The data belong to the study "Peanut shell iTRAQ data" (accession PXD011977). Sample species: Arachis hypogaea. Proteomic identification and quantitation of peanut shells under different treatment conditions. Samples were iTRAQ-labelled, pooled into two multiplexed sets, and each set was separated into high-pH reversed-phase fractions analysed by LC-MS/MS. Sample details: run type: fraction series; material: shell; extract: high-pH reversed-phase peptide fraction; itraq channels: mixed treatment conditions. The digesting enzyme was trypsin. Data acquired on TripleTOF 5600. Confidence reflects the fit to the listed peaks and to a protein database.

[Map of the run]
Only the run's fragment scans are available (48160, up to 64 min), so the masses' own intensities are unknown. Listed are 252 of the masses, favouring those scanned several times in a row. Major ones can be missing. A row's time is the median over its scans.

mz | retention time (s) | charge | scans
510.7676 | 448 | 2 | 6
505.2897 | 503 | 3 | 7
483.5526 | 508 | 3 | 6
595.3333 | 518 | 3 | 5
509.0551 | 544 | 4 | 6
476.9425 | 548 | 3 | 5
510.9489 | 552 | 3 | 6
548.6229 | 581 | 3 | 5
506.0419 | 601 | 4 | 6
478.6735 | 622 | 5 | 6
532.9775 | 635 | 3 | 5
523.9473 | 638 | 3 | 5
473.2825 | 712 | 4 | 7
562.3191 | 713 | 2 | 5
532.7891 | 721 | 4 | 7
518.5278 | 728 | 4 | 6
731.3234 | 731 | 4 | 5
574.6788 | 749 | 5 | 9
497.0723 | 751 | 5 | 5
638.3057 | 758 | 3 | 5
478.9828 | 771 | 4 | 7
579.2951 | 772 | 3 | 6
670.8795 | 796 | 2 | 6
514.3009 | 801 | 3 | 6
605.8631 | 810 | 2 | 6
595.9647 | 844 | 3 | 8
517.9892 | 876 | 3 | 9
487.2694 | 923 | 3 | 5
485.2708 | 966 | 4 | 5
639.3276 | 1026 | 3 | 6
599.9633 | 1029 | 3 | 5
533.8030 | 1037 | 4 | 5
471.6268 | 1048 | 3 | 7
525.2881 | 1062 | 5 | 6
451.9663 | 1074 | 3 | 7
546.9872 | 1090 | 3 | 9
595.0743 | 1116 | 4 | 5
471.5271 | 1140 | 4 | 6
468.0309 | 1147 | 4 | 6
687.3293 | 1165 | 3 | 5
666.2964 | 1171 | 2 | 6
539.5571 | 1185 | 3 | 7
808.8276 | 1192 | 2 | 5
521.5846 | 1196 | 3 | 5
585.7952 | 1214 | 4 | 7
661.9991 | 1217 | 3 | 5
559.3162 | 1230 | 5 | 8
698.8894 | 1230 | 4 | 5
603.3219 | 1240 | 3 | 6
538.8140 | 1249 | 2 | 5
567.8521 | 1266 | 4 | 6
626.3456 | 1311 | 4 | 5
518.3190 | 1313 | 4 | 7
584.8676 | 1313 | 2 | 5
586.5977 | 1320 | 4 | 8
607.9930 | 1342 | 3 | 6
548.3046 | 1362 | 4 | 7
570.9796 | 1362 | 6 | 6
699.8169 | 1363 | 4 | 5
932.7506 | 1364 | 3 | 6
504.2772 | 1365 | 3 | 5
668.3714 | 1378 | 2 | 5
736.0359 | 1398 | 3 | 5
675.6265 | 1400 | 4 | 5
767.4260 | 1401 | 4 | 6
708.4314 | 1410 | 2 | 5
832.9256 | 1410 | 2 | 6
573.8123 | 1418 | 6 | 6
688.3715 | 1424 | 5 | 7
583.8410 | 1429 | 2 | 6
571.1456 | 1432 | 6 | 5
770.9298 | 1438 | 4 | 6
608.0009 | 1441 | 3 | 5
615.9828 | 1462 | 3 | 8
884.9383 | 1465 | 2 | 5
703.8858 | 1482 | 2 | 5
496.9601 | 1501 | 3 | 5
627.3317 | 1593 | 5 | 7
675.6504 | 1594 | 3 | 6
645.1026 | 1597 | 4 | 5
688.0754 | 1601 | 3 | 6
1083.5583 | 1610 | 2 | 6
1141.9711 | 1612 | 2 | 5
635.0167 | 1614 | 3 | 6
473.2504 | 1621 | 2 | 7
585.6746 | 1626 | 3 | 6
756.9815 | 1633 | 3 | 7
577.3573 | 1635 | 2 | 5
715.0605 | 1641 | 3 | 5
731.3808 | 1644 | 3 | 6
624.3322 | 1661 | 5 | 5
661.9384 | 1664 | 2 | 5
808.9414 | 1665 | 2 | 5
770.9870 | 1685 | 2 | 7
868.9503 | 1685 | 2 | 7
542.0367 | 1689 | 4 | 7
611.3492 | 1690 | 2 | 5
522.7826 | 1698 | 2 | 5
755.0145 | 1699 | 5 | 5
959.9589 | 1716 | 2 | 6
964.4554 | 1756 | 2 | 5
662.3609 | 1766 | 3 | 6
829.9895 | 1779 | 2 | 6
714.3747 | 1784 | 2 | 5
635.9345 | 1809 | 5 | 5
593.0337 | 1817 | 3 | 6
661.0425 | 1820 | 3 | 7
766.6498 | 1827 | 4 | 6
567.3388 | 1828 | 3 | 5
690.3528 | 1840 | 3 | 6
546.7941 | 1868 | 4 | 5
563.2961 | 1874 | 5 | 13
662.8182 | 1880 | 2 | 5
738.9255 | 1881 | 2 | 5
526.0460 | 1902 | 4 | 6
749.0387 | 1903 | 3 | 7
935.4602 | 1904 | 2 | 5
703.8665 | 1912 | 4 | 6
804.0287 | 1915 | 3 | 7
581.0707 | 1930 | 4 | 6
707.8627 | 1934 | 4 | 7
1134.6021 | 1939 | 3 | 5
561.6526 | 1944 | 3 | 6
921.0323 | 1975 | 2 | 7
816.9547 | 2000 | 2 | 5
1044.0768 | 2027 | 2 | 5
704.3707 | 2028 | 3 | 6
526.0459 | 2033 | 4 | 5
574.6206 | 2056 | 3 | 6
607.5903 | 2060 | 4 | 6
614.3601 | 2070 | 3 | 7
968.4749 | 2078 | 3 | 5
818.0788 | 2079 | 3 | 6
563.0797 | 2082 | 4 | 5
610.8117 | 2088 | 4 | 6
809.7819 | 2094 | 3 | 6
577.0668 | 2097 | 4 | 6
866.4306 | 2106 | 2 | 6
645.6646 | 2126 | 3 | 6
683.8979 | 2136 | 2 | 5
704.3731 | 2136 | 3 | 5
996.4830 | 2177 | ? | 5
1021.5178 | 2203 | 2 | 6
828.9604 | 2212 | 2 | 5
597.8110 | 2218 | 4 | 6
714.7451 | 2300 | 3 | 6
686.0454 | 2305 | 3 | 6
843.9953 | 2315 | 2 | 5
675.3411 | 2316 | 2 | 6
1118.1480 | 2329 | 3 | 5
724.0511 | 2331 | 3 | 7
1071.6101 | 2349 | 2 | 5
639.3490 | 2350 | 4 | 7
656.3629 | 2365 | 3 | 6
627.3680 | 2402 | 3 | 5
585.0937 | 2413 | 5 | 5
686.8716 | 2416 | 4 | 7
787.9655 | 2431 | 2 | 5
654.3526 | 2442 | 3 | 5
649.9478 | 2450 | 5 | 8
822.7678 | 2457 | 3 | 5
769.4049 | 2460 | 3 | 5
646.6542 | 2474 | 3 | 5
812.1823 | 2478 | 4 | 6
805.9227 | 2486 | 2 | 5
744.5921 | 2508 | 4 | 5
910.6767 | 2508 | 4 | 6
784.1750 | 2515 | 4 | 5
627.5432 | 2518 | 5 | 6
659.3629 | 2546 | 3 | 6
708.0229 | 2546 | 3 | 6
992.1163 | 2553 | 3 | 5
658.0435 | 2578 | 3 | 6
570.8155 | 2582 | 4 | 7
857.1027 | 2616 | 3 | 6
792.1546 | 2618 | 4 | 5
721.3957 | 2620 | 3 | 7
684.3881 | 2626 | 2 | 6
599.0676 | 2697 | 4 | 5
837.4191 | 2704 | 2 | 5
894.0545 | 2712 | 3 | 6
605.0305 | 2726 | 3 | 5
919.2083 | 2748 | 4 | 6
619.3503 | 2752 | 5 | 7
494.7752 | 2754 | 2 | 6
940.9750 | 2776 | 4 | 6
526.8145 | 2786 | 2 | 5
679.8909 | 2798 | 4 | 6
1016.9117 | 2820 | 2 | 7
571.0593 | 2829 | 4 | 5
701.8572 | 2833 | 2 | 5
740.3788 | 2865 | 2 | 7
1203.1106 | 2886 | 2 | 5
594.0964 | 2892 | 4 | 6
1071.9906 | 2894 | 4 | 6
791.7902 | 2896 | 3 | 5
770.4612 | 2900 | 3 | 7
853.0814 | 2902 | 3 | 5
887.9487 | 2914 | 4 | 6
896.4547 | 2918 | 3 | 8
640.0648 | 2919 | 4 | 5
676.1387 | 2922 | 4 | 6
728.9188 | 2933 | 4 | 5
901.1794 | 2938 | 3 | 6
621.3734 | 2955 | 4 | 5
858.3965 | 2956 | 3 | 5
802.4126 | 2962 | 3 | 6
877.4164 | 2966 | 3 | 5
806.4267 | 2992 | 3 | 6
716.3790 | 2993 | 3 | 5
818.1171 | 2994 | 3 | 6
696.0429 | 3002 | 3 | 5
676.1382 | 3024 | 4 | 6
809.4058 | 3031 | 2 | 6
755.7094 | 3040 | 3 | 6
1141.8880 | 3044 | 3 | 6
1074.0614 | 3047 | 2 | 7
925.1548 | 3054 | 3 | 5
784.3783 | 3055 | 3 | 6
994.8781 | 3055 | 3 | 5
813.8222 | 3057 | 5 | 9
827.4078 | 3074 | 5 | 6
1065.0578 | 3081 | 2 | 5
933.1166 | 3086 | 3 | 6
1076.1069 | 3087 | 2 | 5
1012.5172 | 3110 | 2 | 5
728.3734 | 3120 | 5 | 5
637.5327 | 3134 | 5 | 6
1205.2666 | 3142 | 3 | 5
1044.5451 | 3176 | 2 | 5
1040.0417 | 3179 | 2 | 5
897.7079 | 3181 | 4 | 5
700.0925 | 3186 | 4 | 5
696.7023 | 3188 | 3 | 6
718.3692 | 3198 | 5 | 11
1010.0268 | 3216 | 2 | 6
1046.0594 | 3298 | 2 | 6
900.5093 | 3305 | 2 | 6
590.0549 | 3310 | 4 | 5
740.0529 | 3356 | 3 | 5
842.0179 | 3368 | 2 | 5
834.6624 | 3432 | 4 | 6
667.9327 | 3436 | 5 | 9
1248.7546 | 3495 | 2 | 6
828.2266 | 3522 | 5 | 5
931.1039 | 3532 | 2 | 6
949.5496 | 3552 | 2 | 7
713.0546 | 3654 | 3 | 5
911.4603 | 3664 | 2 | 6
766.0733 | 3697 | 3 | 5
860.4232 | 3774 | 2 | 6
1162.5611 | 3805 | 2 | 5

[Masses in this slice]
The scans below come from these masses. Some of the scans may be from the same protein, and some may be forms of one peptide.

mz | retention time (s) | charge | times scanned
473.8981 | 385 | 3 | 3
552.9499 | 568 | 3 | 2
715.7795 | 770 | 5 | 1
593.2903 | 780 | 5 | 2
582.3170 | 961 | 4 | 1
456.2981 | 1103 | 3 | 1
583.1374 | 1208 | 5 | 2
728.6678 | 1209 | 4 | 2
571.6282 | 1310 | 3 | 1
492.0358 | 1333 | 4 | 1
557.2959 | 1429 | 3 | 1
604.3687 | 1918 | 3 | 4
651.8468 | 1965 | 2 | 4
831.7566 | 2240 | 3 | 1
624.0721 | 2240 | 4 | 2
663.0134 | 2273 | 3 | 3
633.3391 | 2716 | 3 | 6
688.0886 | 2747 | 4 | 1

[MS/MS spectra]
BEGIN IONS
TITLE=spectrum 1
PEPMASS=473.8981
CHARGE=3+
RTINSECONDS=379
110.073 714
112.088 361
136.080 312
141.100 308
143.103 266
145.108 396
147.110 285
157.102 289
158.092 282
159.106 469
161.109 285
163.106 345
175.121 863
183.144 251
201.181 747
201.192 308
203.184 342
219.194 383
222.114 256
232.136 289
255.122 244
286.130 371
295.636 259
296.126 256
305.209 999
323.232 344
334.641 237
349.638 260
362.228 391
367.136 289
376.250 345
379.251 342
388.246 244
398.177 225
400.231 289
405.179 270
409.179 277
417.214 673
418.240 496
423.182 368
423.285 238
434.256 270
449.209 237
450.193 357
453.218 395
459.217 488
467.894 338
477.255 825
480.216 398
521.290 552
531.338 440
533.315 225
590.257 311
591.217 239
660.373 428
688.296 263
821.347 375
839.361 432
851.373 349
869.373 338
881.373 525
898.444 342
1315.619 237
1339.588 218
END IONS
Possible peptides: none found

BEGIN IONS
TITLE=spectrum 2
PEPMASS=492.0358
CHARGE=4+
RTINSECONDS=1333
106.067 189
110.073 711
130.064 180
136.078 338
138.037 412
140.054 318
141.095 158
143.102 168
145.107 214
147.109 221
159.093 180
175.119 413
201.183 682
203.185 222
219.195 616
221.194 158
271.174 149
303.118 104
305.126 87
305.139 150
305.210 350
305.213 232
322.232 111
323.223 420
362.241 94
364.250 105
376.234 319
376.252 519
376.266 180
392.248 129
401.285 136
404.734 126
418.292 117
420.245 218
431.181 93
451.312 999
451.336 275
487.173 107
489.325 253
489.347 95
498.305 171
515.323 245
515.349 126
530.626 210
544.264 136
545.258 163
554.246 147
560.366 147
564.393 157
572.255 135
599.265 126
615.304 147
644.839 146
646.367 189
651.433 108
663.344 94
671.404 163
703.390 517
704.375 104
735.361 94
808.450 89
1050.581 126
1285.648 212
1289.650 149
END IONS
Possible peptides:
* [iTRAQ8plex]-ALANQLIEHGYK[iTRAQ8plex] 0.99
Ions assigned: 451.312 y1 | 671.404 y3 | 808.450 y4 | 404.734 y4^2 | 1050.581 y6 | 646.367 y8^2 | 703.390 y9^2 | 530.626 y11^3 | 376.252 b1 | 489.325 b2 | 560.366 b3 | 110.073 imm. H | 136.078 imm. Y | 305.210 intact tag

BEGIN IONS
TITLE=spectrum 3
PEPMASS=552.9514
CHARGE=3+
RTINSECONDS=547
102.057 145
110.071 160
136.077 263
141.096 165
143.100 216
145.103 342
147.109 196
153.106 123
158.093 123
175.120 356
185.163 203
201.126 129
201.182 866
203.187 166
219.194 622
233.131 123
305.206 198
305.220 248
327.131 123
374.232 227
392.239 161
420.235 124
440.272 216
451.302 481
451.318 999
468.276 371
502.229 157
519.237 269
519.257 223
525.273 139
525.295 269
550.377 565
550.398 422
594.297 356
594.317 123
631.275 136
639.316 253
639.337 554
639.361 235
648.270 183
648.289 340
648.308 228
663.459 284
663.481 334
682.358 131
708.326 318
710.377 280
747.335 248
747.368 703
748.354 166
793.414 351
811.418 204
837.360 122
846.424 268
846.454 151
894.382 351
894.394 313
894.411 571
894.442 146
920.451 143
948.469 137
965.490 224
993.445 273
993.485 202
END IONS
Possible peptides:
* [iTRAQ8plex]-YGNATVVENTER 0.99
Ions assigned: 175.120 y1 | 519.257 y4 | 648.289 y5 | 747.368 y6 | 846.424 y7 | 468.276 b1 | 525.295 b2 | 639.337 b3 | 710.377 b4 | 811.418 b5 | 158.093 y1-17 | 502.229 y4-17 | 631.275 y5-17 | 793.414 b5-18 | 136.077 imm. Y

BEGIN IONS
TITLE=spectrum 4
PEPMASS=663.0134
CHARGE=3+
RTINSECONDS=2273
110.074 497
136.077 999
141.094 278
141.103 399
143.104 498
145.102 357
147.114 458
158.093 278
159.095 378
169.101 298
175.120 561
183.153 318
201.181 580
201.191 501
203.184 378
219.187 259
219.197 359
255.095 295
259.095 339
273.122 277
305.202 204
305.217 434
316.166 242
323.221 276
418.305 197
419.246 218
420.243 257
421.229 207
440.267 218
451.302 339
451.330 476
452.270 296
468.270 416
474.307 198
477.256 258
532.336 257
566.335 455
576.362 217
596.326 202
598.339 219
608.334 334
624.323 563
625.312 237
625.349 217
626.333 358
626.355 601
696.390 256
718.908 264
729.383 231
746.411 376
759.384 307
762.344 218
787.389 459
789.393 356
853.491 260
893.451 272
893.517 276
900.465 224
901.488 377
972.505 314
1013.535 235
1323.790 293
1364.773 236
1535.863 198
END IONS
Possible peptides:
* [iTRAQ8plex]-YSAPIEEFGNTLVSR 0.90
Ions assigned: 175.120 y1 | 474.307 y4 | 746.411 y7 | 468.270 b1 | 626.355 b3 | 158.093 y1-17 | 729.383 y7-17 | 624.323 y11-17^2 | 608.334 b3-18 | 598.339 a3 | 273.122 internal GNT | 136.077 imm. Y | 305.217 intact tag

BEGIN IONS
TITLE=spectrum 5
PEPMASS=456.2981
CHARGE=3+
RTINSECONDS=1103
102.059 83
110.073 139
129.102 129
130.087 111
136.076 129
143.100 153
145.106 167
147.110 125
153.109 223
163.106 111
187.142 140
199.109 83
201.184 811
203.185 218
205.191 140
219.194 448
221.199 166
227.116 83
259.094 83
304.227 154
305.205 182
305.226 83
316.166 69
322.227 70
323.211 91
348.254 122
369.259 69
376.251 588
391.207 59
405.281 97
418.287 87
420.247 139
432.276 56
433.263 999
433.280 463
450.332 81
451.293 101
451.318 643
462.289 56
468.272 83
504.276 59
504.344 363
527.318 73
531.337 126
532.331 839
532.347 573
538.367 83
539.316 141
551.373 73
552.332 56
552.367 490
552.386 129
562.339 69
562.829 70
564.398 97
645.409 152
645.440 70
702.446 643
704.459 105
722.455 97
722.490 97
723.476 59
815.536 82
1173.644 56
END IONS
Possible peptides:
* [iTRAQ8plex]-AGVIGLTK[iTRAQ8plex] 0.99
Ions assigned: 451.318 y1 | 552.367 y2 | 418.287 y5^2 | 376.251 b1 | 433.263 b2 | 532.347 b3 | 702.446 b5 | 815.536 b6 | 704.459 y4-18 | 348.254 a1 | 405.281 a2 | 504.344 a3

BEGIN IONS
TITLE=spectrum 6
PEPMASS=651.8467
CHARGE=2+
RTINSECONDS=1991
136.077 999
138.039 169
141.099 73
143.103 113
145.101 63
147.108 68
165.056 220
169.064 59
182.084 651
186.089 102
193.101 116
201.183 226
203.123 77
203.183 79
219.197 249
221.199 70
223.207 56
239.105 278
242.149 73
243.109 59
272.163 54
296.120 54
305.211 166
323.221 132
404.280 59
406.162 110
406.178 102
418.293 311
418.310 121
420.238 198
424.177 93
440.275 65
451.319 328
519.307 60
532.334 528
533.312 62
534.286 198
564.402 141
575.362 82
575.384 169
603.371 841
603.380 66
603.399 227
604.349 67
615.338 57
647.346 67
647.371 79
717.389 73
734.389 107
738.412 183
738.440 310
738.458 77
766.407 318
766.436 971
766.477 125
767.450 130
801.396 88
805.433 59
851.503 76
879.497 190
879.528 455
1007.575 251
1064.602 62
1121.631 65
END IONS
Possible peptides:
* [iTRAQ8plex]-LNAYIQGGY 0.99
Ions assigned: 182.084 y1 | 239.105 y2 | 296.120 y3 | 424.177 y4 | 418.293 b1 | 532.334 b2 | 603.380 b3 | 766.436 b4 | 879.528 b5 | 1007.575 b6 | 1064.602 b7 | 1121.631 b8 | 575.384 a3 | 738.440 a4 | 242.149 internal IQ | 243.109 internal QGG | 136.077 imm. Y | 305.211 intact tag

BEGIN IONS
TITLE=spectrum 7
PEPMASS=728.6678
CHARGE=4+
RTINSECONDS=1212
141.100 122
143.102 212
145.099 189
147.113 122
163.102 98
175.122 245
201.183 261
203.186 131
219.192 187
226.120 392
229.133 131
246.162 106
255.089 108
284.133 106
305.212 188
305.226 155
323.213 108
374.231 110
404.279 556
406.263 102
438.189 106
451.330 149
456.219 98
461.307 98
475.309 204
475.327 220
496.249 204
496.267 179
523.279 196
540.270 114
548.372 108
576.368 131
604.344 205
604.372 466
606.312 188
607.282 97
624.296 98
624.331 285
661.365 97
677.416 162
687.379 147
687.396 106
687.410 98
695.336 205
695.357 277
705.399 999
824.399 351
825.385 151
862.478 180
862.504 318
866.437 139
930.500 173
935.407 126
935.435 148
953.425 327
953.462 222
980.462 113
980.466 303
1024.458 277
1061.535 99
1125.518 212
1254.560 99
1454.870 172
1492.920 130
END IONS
Possible peptides:
* [iTRAQ8plex]-SMTQNNVGALVVVK[iTRAQ8plex]PGEQK[iTRAQ8plex] 0.90
Ions assigned: 862.504 y5 | 1492.920 y8 | 523.279 b2 | 624.331 b3 | 866.437 b5 | 980.466 b6 | 606.312 b3-18 | 1061.535 b7-18 | 305.212 intact tag
Looks chimeric with: [iTRAQ8plex]-VAETPQETAEEAQSYAR (3+, m/z 728.69): 496.249 y4 | 953.425 y8 | 1024.458 y9 | 1125.518 y10 | 1254.560 y11

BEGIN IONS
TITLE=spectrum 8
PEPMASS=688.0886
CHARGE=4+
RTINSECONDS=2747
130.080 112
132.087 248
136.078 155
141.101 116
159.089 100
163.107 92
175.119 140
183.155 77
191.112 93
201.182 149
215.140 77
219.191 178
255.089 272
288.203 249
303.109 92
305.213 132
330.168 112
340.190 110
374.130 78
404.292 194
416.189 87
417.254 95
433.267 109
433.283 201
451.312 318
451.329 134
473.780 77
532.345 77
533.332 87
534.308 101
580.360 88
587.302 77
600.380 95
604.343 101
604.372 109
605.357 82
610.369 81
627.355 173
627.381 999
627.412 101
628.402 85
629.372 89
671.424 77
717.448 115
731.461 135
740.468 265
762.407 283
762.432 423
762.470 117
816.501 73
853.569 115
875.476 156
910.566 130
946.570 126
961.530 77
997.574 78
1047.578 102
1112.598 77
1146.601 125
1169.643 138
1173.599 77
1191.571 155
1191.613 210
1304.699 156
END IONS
Possible peptides: no reliable match

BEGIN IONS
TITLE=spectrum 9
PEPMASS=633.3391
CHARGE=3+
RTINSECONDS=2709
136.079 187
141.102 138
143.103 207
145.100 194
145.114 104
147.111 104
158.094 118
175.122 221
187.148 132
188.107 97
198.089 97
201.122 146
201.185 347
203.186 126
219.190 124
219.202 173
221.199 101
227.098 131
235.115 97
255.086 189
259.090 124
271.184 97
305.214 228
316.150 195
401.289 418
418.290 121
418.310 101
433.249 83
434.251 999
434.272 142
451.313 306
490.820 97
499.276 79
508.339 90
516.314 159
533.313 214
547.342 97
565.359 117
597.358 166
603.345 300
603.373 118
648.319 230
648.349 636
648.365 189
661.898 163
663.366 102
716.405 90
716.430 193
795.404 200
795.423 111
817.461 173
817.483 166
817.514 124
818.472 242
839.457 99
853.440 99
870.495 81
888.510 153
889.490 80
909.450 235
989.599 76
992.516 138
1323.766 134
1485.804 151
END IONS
Possible peptides:
* [iTRAQ8plex]-EVDFNTATLSDILR 0.99
Ions assigned: 175.122 y1 | 401.289 y3 | 516.314 y4 | 603.345 y5 | 716.430 y6 | 817.483 y7 | 888.510 y8 | 434.251 b1 | 648.349 b3 | 795.423 b4 | 909.450 b5 | 158.094 y1-17 | 870.495 y8-18 | 992.516 b6-18 | 316.150 internal LSD | 305.214 intact tag

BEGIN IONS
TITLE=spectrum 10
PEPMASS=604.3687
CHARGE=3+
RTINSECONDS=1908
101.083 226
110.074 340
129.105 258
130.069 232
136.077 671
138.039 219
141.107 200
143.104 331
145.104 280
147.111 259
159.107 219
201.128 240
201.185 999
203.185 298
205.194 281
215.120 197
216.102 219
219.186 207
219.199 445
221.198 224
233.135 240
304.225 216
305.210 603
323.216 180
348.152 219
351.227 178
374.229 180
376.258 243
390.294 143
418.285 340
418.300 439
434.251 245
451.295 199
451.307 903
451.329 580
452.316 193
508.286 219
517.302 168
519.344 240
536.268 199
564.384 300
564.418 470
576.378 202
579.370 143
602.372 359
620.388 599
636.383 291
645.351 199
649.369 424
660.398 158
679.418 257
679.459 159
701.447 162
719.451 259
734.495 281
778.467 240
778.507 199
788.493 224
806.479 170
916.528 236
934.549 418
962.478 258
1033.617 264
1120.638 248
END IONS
Possible peptides:
* [iTRAQ8plex]-ITTVSQVVDLK[iTRAQ8plex] 0.99
Ions assigned: 679.418 y3 | 778.507 y4 | 418.300 b1 | 519.344 b2 | 620.388 b3 | 719.451 b4 | 806.479 b5 | 934.549 b6 | 1033.617 b7 | 602.372 b3-18 | 701.447 b4-18 | 788.493 b5-18 | 916.528 b6-18 | 305.210 intact tag

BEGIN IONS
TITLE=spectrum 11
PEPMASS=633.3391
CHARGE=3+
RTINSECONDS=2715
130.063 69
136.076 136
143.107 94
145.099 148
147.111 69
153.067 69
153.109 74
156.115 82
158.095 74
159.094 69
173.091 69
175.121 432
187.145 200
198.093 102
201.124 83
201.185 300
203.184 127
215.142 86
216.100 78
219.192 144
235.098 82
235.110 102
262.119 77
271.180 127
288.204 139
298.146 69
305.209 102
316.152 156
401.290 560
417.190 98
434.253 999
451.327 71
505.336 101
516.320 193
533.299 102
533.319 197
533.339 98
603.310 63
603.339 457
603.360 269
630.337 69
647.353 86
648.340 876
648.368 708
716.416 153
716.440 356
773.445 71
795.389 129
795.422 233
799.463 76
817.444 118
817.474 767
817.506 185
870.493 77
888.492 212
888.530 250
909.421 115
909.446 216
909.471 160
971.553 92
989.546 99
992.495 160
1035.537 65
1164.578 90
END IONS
The same precursor as scan 9 and at about the same time. Shared peaks include scan 9's b5, y1, y3, y4, y5, y6, y7 and y8.
Possible peptides:
* [iTRAQ8plex]-EVDFNTATLSDILR 0.99
Ions assigned: 175.121 y1 | 288.204 y2 | 401.290 y3 | 516.320 y4 | 603.339 y5 | 716.440 y6 | 817.474 y7 | 888.530 y8 | 989.546 y9 | 434.253 b1 | 533.319 b2 | 648.340 b3 | 795.422 b4 | 909.471 b5 | 158.095 y1-17 | 271.180 y2-17 | 799.463 y7-18 | 870.493 y8-18 | 971.553 y9-18 | 630.337 b3-18 | 992.495 b6-18 | 1164.578 b8-18 | 505.336 a2 | 145.099 internal TA-28 | 173.091 internal TA | 187.145 internal TL-28 | 201.124 internal LS | 215.142 internal TL | 216.100 internal NT | 262.119 internal FN | 316.152 internal LSD

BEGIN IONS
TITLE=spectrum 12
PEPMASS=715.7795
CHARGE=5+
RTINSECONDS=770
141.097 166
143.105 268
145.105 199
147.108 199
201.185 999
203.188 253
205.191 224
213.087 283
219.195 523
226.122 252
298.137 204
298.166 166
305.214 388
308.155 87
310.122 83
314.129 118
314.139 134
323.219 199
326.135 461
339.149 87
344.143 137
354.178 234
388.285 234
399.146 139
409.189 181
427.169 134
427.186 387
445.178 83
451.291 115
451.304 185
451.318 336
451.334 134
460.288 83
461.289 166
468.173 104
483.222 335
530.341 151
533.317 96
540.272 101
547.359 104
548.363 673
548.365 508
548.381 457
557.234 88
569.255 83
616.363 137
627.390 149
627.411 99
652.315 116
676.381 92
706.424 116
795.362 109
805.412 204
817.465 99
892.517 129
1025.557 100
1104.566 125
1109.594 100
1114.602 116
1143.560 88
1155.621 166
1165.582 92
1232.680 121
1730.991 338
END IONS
Possible peptides:
* [Acetyl]-ATETLEENK[iTRAQ8plex]PQQEPPK[iTRAQ8plex]PDADSAPK[iTRAQ8plex] 0.90
Ions assigned: 451.318 y1 | 548.365 y2 | 706.424 y4 | 892.517 y6 | 1104.566 y8 | 817.465 y10^2 | 1730.991 y11 | 344.143 b3 | 326.135 b3-18 | 427.186 b4-18 | 540.272 b5-18 | 399.146 internal PDAD | 627.411 internal PPK[iTRAQ8plex]

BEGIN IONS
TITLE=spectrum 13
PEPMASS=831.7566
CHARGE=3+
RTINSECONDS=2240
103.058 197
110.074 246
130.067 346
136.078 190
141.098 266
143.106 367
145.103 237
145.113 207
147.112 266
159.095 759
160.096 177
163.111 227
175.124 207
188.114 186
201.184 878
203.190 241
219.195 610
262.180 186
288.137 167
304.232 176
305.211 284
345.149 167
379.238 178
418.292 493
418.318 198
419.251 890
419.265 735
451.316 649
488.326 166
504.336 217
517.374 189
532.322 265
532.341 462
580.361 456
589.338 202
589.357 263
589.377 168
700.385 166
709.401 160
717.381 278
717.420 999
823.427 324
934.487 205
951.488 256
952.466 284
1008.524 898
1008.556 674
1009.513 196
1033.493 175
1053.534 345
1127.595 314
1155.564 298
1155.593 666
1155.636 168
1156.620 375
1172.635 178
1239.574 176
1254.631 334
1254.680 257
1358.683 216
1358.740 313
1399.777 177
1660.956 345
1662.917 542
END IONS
Possible peptides:
* [iTRAQ8plex]-NIGQFSGFVWTENEEK[iTRAQ8plex] 0.99
Ions assigned: 451.316 y1 | 580.361 y2 | 709.401 y3 | 1053.534 y6 | 419.251 b1 | 532.341 b2 | 589.357 b3 | 717.420 b4 | 1008.556 b7 | 1155.593 b8 | 1254.680 b9 | 700.385 b4-17 | 934.487 b6-17 | 504.336 a2 | 305.211 intact tag

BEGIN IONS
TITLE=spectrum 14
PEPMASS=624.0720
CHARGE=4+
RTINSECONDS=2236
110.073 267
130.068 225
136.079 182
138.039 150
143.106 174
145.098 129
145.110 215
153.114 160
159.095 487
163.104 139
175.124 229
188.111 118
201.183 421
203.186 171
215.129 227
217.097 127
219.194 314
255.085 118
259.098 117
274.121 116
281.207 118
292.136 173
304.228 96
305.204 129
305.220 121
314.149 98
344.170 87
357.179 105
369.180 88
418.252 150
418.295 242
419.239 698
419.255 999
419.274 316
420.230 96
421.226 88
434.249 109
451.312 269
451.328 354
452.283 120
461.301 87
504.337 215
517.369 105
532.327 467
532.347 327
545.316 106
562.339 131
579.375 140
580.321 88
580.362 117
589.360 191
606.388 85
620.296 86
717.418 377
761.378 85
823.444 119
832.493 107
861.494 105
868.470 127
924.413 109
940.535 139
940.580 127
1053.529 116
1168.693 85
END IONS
Same neutral mass as scan 13, at another charge and at about the same time. The peaks in common include that scan's b1, b2, b3, b4, y1, y2 and y6.
Possible peptides:
* [iTRAQ8plex]-NIGQFSGFVWTENEEK[iTRAQ8plex] 0.99
Ions assigned: 451.312 y1 | 580.362 y2 | 823.444 y4 | 1053.529 y6 | 419.255 b1 | 532.347 b2 | 589.360 b3 | 717.418 b4 | 504.337 a2

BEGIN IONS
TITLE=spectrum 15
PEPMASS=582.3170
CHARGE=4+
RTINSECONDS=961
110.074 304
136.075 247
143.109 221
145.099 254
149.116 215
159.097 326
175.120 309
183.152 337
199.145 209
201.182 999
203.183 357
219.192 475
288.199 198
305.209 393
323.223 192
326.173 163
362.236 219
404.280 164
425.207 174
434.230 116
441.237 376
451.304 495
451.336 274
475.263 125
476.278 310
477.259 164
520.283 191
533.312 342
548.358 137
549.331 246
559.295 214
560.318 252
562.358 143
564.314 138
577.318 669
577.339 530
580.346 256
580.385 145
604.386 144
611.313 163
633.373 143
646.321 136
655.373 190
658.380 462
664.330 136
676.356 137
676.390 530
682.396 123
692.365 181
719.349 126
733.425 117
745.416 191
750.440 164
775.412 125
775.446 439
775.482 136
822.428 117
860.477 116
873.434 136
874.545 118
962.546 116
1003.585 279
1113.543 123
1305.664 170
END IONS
Possible peptides:
* [iTRAQ8plex]-GNTVVVEPIDTESTEK[iTRAQ8plex] 0.98
Ions assigned: 1113.543 y7 | 362.236 b1 | 476.278 b2 | 577.318 b3 | 676.390 b4 | 775.446 b5 | 874.545 b6 | 1003.585 b7 | 562.358 y2-18 | 750.440 y4-18 | 1305.664 y9-18 | 658.380 b4-18 | 549.331 a3 | 326.173 internal VEP | 305.209 intact tag

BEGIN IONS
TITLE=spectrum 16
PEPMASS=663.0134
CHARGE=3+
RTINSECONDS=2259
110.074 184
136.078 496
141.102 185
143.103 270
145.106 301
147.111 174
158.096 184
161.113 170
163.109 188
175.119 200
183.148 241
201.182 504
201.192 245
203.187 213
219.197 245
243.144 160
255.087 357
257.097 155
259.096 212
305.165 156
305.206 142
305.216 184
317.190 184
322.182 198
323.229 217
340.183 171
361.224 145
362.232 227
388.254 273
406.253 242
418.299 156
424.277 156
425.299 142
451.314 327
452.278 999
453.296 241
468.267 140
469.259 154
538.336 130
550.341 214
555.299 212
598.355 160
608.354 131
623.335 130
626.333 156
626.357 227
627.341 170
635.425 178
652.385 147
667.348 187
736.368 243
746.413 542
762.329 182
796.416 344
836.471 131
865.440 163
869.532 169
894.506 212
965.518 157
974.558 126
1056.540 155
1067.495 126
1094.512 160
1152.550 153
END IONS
Same precursor as scan 4 and at about the same time. Recurring here: scan 4's b1, b3, y1 and y7.
Possible peptides:
* [iTRAQ8plex]-YSAPIEEFGNTLVSR 0.99
Ions assigned: 175.119 y1 | 361.224 y3 | 746.413 y7 | 468.267 b1 | 555.299 b2 | 626.357 b3 | 836.471 b5 | 965.518 b6 | 598.355 a3 | 136.078 imm. Y

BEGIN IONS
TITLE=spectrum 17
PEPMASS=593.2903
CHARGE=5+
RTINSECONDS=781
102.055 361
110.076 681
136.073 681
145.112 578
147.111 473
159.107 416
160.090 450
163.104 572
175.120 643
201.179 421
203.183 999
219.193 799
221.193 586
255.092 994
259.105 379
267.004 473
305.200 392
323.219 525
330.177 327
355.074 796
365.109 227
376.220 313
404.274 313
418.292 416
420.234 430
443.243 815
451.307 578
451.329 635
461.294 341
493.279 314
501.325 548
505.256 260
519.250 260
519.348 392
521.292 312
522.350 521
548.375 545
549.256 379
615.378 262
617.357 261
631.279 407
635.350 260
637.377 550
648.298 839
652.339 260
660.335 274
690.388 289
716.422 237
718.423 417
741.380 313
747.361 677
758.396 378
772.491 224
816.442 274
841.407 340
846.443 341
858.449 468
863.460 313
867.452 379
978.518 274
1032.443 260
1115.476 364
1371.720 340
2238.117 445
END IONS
Relative to scan 3, the neutral mass is about 1305.58 Da heavier. Recurring here: that scan's y1, y4, y5, y6 and y7.
Possible peptides:
* [iTRAQ8plex]-LTHNDVPEEDRYGNATVVENTER 0.90
Ions assigned: 175.120 y1 | 519.250 y4 | 648.298 y5 | 747.361 y6 | 846.443 y7 | 418.292 b1 | 519.348 b2 | 443.243 b5^2 | 631.279 y5-17 | 501.325 b2-18 | 867.452 b5-18 | 102.055 imm. E | 136.073 imm. Y

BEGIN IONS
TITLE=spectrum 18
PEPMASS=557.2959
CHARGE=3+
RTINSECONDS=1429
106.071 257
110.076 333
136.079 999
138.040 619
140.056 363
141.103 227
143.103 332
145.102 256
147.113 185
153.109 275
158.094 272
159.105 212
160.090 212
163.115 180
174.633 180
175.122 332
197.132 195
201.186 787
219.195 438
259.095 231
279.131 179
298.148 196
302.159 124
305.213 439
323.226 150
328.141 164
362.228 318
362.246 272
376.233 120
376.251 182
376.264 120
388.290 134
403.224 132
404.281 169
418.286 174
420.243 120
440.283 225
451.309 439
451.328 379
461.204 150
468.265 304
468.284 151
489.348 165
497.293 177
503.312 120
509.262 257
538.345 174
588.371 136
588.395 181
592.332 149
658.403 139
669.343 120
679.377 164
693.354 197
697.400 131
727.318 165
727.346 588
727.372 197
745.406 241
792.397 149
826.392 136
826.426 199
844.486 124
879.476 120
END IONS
Possible peptides:
* [iTRAQ8plex]-GM[Oxidation]IGM[Oxidation]VSIGDVVR 0.90
Ions assigned: 175.122 y1 | 745.406 y7 | 844.486 y8 | 362.228 b1 | 509.262 b2 | 679.377 b4 | 826.426 b5 | 158.094 y1-17 | 305.213 intact tag

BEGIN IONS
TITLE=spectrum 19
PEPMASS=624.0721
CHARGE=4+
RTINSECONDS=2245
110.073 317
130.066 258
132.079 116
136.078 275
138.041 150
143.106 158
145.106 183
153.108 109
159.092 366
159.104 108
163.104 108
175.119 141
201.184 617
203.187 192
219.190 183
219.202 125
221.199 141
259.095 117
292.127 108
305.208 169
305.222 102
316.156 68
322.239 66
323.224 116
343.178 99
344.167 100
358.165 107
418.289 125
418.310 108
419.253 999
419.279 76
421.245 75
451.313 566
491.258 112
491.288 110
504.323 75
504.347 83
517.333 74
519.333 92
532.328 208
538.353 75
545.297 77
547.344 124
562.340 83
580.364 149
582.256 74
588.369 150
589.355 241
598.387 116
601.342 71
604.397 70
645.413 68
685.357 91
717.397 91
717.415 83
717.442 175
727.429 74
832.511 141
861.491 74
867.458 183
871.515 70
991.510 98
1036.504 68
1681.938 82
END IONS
The same precursor as scan 14 and at about the same time. Recurring here: scan 14's b1, b3, b4, y1 and y2.
Possible peptides:
* [iTRAQ8plex]-NIGQFSGFVWTENEEK[iTRAQ8plex] 0.90
Ions assigned: 451.313 y1 | 580.364 y2 | 419.253 b1 | 532.328 b2 | 589.355 b3 | 717.415 b4 | 562.340 y2-18 | 1036.504 y6-17 | 991.510 b7-17 | 504.347 a2 | 292.127 internal FSG | 159.092 imm. W

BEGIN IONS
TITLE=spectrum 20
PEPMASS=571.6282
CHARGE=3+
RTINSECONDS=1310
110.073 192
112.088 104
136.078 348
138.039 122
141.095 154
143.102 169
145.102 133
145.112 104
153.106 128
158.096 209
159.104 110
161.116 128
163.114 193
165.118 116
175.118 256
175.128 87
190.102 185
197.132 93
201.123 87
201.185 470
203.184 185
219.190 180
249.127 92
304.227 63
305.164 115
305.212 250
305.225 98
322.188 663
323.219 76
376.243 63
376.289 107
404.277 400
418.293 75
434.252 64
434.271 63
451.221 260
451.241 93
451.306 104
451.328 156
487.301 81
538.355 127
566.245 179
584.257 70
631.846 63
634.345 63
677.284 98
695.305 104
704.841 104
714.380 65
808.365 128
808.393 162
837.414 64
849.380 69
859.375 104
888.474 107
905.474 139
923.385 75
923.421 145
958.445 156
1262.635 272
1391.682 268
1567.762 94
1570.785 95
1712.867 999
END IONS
Possible peptides:
* [iTRAQ8plex]-VTERDLEDEFR 0.99
Ions assigned: 175.118 y1 | 322.188 y2 | 451.221 y3 | 566.245 y4 | 695.305 y5 | 808.393 y6 | 923.421 y7 | 404.277 b1 | 1262.635 b8 | 1391.682 b9 | 305.164 y2-17 | 677.284 y5-18 | 888.474 b5-17 | 376.289 a1 | 1712.867 p | 305.212 intact tag

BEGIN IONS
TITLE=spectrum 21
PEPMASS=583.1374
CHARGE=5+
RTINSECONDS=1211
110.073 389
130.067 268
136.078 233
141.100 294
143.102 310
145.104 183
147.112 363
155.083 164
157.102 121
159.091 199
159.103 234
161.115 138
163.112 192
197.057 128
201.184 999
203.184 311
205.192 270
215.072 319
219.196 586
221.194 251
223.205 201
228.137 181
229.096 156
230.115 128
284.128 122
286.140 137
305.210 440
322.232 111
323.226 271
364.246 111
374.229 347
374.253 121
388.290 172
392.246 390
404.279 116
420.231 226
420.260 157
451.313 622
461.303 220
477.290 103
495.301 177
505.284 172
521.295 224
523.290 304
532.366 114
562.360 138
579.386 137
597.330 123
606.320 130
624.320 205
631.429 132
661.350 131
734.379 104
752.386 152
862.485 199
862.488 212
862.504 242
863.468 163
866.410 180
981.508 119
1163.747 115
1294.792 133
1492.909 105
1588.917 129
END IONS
Same neutral mass as scan 7, in a different charge state and at about the same time. The peaks in common include scan 7's b2, y5 and y8.
Possible peptides:
* [iTRAQ8plex]-SMTQNNVGALVVVK[iTRAQ8plex]PGEQK[iTRAQ8plex] 0.90
Ions assigned: 451.313 y1 | 579.386 y2 | 862.488 y5 | 1294.792 y6 | 1492.909 y8 | 392.246 b1 | 523.290 b2 | 752.386 b4 | 562.360 y2-17 | 505.284 b2-18 | 606.320 b3-18 | 734.379 b4-18 | 364.246 a1 | 305.210 intact tag

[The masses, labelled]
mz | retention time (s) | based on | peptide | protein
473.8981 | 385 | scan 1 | unknown | -
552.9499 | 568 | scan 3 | [iTRAQ8plex]-YGNATVVENTER | Activator of Hsp90 ATPase AHSA1-like N-terminal domain-containing protein (A0A444YH54)
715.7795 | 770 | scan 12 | [Acetyl]-ATETLEENK[iTRAQ8plex]PQQEPPK[iTRAQ8plex]PDADSAPK[iTRAQ8plex] | DEK-C domain-containing protein (A0A444XWG3)
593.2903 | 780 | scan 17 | [iTRAQ8plex]-LTHNDVPEEDRYGNATVVENTER | Activator of Hsp90 ATPase AHSA1-like N-terminal domain-containing protein (A0A444YH54)
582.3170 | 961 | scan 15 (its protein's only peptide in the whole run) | [iTRAQ8plex]-GNTVVVEPIDTESTEK[iTRAQ8plex] | SAP domain-containing protein (A0A445B8P8) (rests on one peptide)
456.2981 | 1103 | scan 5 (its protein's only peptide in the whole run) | [iTRAQ8plex]-AGVIGLTK[iTRAQ8plex] | 3-oxoacyl-[acyl-carrier-protein] reductase (A0A445B9N4) (rests on one peptide)
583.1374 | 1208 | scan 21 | [iTRAQ8plex]-SMTQNNVGALVVVK[iTRAQ8plex]PGEQK[iTRAQ8plex] | CBS domain-containing protein (A0A444YBV0)
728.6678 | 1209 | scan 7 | [iTRAQ8plex]-SMTQNNVGALVVVK[iTRAQ8plex]PGEQK[iTRAQ8plex] | CBS domain-containing protein (A0A444YBV0)
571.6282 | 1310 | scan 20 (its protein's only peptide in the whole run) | [iTRAQ8plex]-VTERDLEDEFR | Serine/arginine-rich splicing factor (A0A444YUG4) (rests on one peptide)
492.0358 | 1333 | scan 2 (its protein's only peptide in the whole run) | [iTRAQ8plex]-ALANQLIEHGYK[iTRAQ8plex] | Serine hydroxymethyltransferase (A0A444ZP19) (rests on one peptide)
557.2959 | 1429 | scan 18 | [iTRAQ8plex]-GM[Oxidation]IGM[Oxidation]VSIGDVVR | CBS domain-containing protein (A0A444YBV0)
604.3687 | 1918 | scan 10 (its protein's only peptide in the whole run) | [iTRAQ8plex]-ITTVSQVVDLK[iTRAQ8plex] | Bark agglutinin (A0A444XRS0) (rests on one peptide)
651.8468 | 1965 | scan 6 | [iTRAQ8plex]-LNAYIQGGY | CBS domain-containing protein (A0A444YBV0)
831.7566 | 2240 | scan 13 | [iTRAQ8plex]-NIGQFSGFVWTENEEK[iTRAQ8plex] | DEK-C domain-containing protein (A0A444XWG3)
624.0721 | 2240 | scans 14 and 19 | [iTRAQ8plex]-NIGQFSGFVWTENEEK[iTRAQ8plex] | DEK-C domain-containing protein (A0A444XWG3)
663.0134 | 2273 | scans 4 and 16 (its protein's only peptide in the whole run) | [iTRAQ8plex]-YSAPIEEFGNTLVSR | O-fucosyltransferase family protein (A0A445EPE9) (rests on one peptide)
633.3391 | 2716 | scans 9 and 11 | [iTRAQ8plex]-EVDFNTATLSDILR | DEK-C domain-containing protein (A0A444XWG3)
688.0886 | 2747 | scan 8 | unknown | -

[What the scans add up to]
- Scans 3 and 17: 2 peptides of Activator of Hsp90 ATPase AHSA1-like N-terminal domain-containing protein (Ahy_B06g080137, A0A444YH54). These scans cover residues 319-341 of its 359 residues.
- Scans 6, 7, 18 and 21: 3 peptides of CBS domain-containing protein (Ahy_B07g087366, A0A444YBV0). These scans cover residues 86-104, 173-185 and 198-206 of its 206 residues.
- Scans 9, 11, 12, 13, 14 and 19: 3 peptides of DEK-C domain-containing protein (Ahy_B08g089021, A0A444XWG3). These scans cover residues 2-25, 255-270 and 534-547 of its 613 residues.